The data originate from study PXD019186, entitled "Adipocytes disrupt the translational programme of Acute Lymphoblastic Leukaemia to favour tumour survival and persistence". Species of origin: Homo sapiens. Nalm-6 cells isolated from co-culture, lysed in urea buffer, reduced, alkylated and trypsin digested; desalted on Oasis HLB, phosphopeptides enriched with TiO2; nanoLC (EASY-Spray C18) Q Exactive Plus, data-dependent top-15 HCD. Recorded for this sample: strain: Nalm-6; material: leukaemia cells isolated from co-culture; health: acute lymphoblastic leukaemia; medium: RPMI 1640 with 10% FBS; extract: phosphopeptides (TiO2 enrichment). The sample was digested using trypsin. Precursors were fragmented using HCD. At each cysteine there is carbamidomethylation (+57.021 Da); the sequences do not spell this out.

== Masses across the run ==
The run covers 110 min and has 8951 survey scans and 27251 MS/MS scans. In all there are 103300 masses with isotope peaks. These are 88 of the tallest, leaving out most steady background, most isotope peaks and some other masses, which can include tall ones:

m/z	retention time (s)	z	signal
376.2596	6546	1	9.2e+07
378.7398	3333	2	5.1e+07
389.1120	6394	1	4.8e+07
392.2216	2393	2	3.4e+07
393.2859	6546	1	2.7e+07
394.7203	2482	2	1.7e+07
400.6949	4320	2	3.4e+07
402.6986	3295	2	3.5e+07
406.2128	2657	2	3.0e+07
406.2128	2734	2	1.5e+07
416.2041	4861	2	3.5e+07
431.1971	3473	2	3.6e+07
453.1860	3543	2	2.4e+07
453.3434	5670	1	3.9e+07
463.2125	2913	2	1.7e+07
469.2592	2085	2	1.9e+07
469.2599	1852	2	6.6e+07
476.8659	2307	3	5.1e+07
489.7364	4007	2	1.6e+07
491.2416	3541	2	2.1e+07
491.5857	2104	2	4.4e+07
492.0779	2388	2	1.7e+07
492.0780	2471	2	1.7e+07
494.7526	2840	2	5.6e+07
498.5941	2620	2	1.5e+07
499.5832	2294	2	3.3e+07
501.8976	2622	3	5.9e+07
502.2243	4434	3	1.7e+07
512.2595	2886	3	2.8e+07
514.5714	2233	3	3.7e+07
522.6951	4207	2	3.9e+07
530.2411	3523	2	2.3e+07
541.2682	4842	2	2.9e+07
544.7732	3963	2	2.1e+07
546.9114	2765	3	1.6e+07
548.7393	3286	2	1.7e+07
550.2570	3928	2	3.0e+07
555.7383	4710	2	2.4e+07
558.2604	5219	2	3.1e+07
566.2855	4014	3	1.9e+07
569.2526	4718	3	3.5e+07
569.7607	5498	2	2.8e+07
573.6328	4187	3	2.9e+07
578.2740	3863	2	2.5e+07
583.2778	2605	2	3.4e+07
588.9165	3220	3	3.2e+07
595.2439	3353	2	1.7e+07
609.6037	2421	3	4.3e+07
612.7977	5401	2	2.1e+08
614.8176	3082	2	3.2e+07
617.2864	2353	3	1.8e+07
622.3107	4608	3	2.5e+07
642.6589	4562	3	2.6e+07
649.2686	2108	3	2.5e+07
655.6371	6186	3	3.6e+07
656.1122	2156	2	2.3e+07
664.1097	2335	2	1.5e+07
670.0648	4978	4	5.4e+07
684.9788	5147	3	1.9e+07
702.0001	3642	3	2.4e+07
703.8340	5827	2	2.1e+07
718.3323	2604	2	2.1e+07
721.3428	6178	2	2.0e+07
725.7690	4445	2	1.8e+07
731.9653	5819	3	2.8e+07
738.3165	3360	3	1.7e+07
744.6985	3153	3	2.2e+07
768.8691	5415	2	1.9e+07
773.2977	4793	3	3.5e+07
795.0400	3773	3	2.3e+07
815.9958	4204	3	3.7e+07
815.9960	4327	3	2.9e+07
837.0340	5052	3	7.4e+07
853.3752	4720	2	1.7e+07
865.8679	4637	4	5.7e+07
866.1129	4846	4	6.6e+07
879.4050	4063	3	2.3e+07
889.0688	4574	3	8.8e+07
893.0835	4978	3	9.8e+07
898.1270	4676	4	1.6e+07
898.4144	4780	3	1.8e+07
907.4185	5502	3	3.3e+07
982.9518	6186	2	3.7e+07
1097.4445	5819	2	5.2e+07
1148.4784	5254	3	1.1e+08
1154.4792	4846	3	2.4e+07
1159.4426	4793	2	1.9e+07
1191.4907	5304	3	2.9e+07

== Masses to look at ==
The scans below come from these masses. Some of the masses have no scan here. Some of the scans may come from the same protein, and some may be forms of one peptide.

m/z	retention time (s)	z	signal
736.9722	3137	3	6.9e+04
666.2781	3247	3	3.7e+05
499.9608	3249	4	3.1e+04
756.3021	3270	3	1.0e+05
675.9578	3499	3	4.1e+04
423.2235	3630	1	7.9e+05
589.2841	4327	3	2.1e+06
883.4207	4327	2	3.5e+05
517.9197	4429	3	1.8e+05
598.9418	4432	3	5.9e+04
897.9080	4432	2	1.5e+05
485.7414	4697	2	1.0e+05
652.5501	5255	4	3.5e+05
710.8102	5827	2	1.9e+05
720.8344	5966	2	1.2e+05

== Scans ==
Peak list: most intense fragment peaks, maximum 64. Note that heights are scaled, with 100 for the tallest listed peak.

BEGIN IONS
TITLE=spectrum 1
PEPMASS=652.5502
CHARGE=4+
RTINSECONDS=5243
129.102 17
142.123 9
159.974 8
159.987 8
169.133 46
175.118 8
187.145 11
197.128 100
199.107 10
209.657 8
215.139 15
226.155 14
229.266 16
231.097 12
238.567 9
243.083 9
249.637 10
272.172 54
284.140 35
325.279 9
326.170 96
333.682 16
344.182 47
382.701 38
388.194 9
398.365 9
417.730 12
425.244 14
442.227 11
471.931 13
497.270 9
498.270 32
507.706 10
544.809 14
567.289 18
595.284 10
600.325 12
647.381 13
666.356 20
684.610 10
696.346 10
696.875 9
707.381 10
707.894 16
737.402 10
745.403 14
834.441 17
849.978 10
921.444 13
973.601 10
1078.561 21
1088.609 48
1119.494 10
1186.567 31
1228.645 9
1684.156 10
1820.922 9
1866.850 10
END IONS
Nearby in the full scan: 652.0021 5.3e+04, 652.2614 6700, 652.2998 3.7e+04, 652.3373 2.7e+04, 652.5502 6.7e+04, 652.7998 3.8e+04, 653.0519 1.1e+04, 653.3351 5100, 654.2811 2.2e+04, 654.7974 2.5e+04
Assigned peaks:
567.289  b5
666.356  b6 +V
333.682  b6++
737.402  b7 +A
834.441  b8 +P
417.730  b8++
129.102  y1-H2O
Top candidate: AFYKGVAPLWMRQIPY(ph)T(ph)M(ox)MK (0.25); or AFYKGVAPLWMRQIPY(ph)T(ph)MM(ox)K (0.25); or AFYKGVAPLWM(ox)RQIPY(ph)T(ph)MMK (0.10); or none of these (0.40)
Positional isomers that this scan does not fully resolve.
Source protein: Solute carrier family 25 member 3 (SLC25A3, Q00325), if the peptide is right

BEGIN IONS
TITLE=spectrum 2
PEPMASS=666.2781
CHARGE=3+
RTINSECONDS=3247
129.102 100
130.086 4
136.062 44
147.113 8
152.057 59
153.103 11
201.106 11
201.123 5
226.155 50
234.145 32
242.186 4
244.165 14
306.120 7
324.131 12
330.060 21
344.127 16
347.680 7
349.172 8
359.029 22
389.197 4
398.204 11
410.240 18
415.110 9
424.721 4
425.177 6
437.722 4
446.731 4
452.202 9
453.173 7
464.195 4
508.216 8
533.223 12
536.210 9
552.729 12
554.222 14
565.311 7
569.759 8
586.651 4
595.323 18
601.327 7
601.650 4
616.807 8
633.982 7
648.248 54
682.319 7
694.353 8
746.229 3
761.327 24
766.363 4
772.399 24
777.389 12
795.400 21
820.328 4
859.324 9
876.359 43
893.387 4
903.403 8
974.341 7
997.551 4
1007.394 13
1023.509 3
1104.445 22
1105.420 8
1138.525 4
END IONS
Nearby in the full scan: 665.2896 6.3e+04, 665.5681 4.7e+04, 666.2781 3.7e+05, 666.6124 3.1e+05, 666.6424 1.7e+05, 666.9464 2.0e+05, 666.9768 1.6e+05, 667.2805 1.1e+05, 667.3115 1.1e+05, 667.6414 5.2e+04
Assigned peaks:
147.113  y1 +K
234.145  y2 +S
349.172  y3 +D
464.195  y4 +D
746.229  y6 +DS(ph)
859.324  y7 +I
974.341  y8 +D
242.186  b2 +LK
565.311  b5 +EGH
694.353  b6 +E
347.680  b6++
795.400  b7 +T
398.204  b7++
446.731  b8++ +P
1023.509  b9 +M
1138.525  b10 +D
569.759  b10++
129.102  y1-H2O
130.086  y1-NH3
533.223  y5-H3PO4
648.248  y6-H3PO4
761.327  y7-H3PO4
876.359  y8-H3PO4
1007.394  y9-H3PO4
1104.445  y10-H3PO4
552.729  y10-H3PO4++
893.387  y16-H3PO4++
410.240  b4-H2O
777.389  b7-H2O
389.197  b7-H2O++
437.722  b8-H2O++
306.120  internal-EGH-H2O
324.131  internal-EGH
344.127  internal-PMD
425.177  internal-GHET
453.173  internal-EGHE
Top candidate: LKEGHETPMDIDS(ph)DDSK (0.99)
Source protein: E3 ubiquitin-protein ligase DTX3L (DTX3L, Q8TDB6)

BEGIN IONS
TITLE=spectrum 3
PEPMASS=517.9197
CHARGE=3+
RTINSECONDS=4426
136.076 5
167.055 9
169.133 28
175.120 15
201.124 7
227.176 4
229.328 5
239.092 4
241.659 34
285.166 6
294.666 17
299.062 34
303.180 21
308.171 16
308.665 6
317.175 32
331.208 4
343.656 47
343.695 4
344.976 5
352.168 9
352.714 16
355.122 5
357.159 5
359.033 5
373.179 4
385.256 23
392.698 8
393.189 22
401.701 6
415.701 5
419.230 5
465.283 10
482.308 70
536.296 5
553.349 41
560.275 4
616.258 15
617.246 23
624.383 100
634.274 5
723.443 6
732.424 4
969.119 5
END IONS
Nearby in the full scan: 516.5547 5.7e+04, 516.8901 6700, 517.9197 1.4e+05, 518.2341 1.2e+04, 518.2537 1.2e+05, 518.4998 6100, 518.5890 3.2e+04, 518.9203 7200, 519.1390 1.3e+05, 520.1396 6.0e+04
Assigned peaks:
175.120  y1 +R
385.256  y3 +PL
482.308  y4 +P
241.659  y4++
553.349  y5 +A
624.383  y6 +A
723.443  y7 +V
285.166  b2 +QR
465.283  y4-NH3
634.274  b5-H3PO4
415.701  b7-H3PO4++
Top candidate: QRS(ph)LS(ph)PVAAPPLR (0.99)
Source protein: Putative RNA-binding protein 15B (RBM15B, Q8NDT2)

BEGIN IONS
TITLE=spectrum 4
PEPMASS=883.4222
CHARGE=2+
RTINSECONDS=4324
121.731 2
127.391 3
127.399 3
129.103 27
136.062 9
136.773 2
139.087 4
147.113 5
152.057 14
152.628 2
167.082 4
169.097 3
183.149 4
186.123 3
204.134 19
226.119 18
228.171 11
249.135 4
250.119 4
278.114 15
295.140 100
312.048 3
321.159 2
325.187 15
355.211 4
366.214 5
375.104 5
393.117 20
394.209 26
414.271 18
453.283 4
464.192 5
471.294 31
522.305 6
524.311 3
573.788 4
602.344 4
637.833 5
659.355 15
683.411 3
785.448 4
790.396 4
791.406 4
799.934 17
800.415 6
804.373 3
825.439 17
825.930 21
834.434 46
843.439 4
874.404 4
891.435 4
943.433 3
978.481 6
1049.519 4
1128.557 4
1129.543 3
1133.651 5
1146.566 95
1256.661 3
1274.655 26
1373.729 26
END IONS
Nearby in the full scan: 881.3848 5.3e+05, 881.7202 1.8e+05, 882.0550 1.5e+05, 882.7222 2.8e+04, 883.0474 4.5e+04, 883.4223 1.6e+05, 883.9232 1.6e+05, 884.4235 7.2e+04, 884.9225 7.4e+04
Assigned peaks:
147.113  y1 +K
204.134  y2 +G
414.271  y4 +PL
471.294  y5 +G
659.355  y7 +GM
790.396  y8 +M
891.435  y9 +T
978.481  y10 +S
1049.519  y11 +A
1146.566  y12 +P
573.788  y12++
1274.655  y13 +K
637.833  y13++
1373.729  y14 +V
393.117  b3 +S(ph)PQ
129.103  y1-H2O
186.123  y2-H2O
1128.557  y12-H2O
1129.543  y12-NH3
1256.661  y13-H2O
791.406  y16-NH3++
167.082  b2-H3PO4
295.140  b3-H3PO4
375.104  b3-H2O
394.209  b4-H3PO4
522.305  b5-H3PO4
834.434  precursor-H3PO4++
169.097  internal-PA
226.119  internal-PQ
228.171  internal-VK
325.187  internal-PQV
453.283  internal-PQVK
Top candidate: S(ph)PQVKPASTMGMGPLGK (0.99)
Source protein: Treacle protein (TCOF1, Q13428)

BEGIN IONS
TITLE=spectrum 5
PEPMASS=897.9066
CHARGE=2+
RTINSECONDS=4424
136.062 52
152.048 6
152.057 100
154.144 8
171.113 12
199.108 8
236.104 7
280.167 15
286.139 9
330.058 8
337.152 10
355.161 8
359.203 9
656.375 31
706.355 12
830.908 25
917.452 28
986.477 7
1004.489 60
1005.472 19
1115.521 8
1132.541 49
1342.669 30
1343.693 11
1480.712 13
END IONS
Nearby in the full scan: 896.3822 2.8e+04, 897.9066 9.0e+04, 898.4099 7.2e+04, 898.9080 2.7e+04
Assigned peaks:
359.203  y3 +SPR
656.375  y6 +PSL
917.452  y8 +CT
1004.489  y9 +S
1132.541  y10 +Q
1342.669  y12 +PL
199.108  b2 +TP
286.139  b3 +S
986.477  y9-H2O
1115.521  y10-NH3
706.355  y13-H3PO4++
355.161  b4-H3PO4
171.113  a2
Top candidate: TPSS(ph)PLQSCTPSLSPR (0.98)
Source protein: Adrenocortical dysplasia protein homolog (ACD, Q96AP0)

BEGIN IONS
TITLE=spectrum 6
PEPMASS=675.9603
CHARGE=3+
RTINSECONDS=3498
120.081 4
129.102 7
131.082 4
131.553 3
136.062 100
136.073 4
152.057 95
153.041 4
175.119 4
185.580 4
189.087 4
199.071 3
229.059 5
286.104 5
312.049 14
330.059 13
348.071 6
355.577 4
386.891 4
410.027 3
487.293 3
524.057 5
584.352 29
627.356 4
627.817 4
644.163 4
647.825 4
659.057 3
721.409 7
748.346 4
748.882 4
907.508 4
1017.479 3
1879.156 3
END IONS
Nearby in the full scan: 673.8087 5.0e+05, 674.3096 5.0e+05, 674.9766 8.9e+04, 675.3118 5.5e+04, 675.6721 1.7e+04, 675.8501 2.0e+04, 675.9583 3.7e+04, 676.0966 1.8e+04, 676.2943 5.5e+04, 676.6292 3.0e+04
Assigned peaks:
175.119  y1 +R
487.293  y4 +ALQ
584.352  y5 +P
721.409  y6 +H
907.508  y8 +SV
647.825  y12++
199.071  b2-H3PO4
286.104  b3-H3PO4
120.081  imm(F)
Top candidate: S(ph)ESFSNGNSESVHPALQR (0.60); or SES(ph)FSNGNSESVHPALQR (0.20); or SESFS(ph)NGNSESVHPALQR (0.10)
Positional isomers that this scan does not fully resolve.
Source protein: Mitogen-activated protein kinase kinase kinase kinase 4 (MAP4K4, O95819)

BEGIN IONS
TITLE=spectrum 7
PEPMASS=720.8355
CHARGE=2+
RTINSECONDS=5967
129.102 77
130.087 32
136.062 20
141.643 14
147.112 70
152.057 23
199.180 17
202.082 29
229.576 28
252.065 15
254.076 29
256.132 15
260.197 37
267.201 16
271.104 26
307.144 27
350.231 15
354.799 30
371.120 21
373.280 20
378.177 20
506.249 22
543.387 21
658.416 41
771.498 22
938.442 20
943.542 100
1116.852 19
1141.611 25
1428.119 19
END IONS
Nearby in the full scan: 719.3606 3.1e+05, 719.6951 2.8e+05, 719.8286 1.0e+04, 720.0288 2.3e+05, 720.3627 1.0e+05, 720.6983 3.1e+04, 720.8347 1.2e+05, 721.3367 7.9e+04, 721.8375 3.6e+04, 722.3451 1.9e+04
Assigned peaks:
147.112  y1 +K
260.197  y2 +L
373.280  y3 +I
543.387  y5 +GL
658.416  y6 +D
771.498  y7 +L
943.542  y9 +GD
202.082  b2 +SN
129.102  y1-H2O
130.087  y1-NH3
1141.611  y11-H3PO4
271.104  b3-H3PO4
Top candidate: SNS(ph)EGDLDGLILK (0.98)
Source protein: Zinc finger protein 84 (ZNF84, P51523)

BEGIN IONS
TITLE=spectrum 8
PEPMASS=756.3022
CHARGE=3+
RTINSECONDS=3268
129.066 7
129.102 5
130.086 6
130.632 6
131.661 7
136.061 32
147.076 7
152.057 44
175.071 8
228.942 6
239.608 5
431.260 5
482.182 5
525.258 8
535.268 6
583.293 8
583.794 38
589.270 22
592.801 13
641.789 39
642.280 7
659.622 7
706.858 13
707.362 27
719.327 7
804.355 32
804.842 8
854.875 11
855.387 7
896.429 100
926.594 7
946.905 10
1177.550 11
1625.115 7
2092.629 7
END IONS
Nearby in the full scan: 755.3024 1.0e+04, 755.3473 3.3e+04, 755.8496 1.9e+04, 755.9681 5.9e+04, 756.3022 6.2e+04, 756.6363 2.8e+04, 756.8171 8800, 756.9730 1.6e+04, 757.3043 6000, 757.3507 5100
Assigned peaks:
896.429  y7
1177.550  y10 +SGH
589.270  y10++
804.355  y14++
854.875  y15++ +T
175.071  b2 +SS
946.905  y17-H3PO4++
147.076  a2
Top candidate: SSTS(ph)DTGNCVSGHPTMTQYR picked at isotope +1 (0.75); or SST(ph)SDTGNCVSGHPTMTQYR picked at isotope +1 (0.10); or none of these (0.15)
Positional isomers that this scan does not fully resolve.
Source protein: ELL-associated factor 2 (EAF2, Q96CJ1)

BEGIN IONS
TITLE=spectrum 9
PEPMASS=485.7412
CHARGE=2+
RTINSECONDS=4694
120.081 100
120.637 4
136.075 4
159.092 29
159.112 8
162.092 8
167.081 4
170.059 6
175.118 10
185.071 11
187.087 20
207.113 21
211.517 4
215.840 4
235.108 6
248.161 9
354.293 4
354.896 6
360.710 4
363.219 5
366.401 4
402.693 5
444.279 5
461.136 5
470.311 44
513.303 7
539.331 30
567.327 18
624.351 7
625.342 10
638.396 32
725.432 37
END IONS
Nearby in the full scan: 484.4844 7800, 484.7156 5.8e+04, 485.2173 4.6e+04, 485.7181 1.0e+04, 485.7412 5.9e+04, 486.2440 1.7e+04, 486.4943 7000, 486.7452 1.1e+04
Assigned peaks:
175.118  y1 +R
470.311  y4 +PVV
235.108  b2 +FS
539.331  y5-H3PO4
638.396  y6-H3PO4
725.432  y7-H3PO4
363.219  y7-H3PO4++
207.113  a2
120.081  imm(F)
Top candidate: FSVS(ph)PVVR (0.95)
Source protein: Elongation factor 2 (EEF2, P13639)

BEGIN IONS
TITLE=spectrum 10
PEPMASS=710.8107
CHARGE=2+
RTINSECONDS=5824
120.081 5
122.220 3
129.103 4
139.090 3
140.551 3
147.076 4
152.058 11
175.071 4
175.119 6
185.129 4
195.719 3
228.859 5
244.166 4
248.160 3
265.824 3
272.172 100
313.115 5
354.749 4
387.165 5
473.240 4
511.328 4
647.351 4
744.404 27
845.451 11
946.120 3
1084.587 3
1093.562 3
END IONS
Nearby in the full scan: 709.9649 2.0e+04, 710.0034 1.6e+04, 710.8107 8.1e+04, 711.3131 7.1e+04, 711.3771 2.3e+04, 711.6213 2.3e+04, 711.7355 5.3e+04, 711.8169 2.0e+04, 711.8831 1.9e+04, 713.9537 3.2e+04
Assigned peaks:
175.119  y1 +R
272.172  y2 +P
647.351  y5 +FID
744.404  y6 +P
845.451  y7 +T
175.071  b2 +SS
147.076  a2
473.240  internal-PFID
120.081  imm(F)
Top candidate: SSSS(ph)FTPFIDPR (0.60); or SSS(ph)SFTPFIDPR (0.35)
Positional isomers that this scan does not fully resolve.
Source protein: Mitogen-activated protein kinase kinase kinase kinase 4 (MAP4K4, O95819)

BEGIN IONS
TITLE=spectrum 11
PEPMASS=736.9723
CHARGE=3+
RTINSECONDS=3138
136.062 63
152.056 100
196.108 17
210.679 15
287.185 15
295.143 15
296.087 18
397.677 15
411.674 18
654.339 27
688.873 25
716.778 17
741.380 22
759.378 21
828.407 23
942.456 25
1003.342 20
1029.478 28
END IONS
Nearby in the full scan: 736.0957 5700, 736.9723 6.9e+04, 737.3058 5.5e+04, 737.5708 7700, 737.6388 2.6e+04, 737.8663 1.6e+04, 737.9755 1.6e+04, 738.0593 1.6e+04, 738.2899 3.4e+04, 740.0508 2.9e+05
Assigned peaks:
654.339  y6
741.380  y7 +S
828.407  y8 +S
942.456  y9 +N
1029.478  y10 +S
Top candidate: QSDGQTGS(ph)PQNSNSSFSSSVK (0.70); or QS(ph)DGQTGSPQNSNSSFSSSVK (0.10); or QSDGQT(ph)GSPQNSNSSFSSSVK (0.05)
Positional isomers that this scan does not fully resolve.
Source protein: Putative Polycomb group protein ASXL2 (ASXL2, Q76L83)

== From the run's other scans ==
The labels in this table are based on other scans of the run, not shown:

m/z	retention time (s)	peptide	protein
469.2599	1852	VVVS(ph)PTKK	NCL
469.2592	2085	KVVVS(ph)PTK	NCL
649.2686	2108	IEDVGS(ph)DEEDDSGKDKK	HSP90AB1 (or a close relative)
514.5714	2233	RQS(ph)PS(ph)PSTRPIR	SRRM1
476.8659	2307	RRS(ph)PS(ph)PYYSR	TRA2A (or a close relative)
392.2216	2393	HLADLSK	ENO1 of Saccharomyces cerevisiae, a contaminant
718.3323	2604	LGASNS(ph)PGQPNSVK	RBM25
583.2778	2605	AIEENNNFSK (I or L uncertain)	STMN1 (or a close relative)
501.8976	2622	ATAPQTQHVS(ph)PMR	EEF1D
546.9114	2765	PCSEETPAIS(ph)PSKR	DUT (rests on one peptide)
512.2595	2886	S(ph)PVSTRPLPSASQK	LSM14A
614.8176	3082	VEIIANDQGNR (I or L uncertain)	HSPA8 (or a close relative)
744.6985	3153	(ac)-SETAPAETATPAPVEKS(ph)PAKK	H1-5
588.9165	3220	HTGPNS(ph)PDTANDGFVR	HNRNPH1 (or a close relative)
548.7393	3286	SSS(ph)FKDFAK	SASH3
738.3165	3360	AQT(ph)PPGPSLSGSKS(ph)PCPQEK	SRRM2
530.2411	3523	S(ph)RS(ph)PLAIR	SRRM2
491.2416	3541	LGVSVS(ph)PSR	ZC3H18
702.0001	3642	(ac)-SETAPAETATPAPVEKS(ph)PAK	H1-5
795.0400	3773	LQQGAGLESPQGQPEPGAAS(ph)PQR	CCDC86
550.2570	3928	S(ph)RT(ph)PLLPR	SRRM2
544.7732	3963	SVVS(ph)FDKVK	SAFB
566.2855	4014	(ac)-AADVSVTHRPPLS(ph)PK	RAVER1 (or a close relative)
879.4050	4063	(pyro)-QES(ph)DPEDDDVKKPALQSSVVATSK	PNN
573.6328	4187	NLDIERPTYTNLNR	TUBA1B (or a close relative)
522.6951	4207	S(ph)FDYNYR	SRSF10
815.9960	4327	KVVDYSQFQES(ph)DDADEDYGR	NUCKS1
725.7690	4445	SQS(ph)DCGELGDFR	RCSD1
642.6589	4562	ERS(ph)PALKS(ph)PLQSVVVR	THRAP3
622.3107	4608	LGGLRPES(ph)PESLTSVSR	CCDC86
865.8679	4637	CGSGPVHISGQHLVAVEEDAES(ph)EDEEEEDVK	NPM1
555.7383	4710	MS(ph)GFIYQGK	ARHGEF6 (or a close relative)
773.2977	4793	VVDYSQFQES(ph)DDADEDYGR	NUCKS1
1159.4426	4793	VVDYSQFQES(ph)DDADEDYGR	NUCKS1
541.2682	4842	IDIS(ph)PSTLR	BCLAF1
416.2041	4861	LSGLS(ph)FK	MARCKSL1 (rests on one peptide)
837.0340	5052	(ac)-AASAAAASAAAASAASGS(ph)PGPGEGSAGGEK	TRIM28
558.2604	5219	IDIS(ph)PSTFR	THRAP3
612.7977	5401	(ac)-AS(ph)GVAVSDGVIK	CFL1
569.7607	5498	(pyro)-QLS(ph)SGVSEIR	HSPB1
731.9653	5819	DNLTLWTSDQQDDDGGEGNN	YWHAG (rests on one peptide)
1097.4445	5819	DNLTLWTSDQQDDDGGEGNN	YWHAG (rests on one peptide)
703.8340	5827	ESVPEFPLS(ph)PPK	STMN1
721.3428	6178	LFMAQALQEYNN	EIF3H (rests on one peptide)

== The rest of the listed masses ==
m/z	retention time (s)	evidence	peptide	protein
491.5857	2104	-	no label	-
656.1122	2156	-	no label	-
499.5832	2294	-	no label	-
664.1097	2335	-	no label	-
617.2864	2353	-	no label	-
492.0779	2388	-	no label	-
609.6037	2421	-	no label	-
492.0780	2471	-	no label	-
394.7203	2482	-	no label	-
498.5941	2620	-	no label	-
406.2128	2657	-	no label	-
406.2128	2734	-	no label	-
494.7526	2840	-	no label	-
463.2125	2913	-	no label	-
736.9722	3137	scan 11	QSDGQTGS(ph)PQNSNSSFSSSVK (site uncertain)	ASXL2
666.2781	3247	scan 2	LKEGHETPMDIDS(ph)DDSK	DTX3L
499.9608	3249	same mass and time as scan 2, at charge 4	LKEGHETPMDIDS(ph)DDSK	DTX3L
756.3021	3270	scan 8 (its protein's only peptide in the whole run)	SSTS(ph)DTGNCVSGHPTMTQYR picked at isotope +1 (site uncertain)	EAF2 (rests on one peptide)
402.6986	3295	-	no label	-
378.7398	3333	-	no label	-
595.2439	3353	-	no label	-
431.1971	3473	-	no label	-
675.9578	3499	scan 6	S(ph)ESFSNGNSESVHPALQR (site uncertain)	MAP4K4
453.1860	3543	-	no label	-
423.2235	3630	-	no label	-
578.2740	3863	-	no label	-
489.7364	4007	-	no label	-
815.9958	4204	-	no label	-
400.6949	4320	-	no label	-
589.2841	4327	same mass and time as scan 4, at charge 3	S(ph)PQVKPASTMGMGPLGK	TCOF1
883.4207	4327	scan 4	S(ph)PQVKPASTMGMGPLGK	TCOF1
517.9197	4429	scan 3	QRS(ph)LS(ph)PVAAPPLR	RBM15B
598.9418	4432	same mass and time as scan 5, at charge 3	TPSS(ph)PLQSCTPSLSPR	ACD
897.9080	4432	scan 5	TPSS(ph)PLQSCTPSLSPR	ACD
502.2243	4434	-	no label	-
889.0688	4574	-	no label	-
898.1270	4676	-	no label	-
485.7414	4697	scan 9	FSVS(ph)PVVR	EEF2
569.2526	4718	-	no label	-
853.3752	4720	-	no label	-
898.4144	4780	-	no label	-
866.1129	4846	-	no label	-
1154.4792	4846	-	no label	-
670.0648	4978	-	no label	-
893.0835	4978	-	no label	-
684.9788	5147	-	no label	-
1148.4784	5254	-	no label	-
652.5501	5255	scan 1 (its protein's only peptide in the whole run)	AFYKGVAPLWMRQIPY(ph)T(ph)M(ox)MK (only a guess)	SLC25A3, if the peptide is right (rests on one peptide)
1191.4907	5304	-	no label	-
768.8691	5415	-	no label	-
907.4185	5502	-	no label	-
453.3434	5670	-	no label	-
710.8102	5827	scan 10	SSSS(ph)FTPFIDPR (site uncertain)	MAP4K4
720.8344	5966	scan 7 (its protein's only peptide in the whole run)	SNS(ph)EGDLDGLILK	ZNF84 (rests on one peptide)
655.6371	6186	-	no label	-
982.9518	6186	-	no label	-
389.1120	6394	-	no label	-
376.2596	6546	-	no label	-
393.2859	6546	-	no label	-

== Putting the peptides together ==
- Scans 6 and 10: 2 peptides of Mitogen-activated protein kinase kinase kinase kinase 4 (MAP4K4, O95819). These scans cover residues 600-617 and 852-863 of its 1239 residues.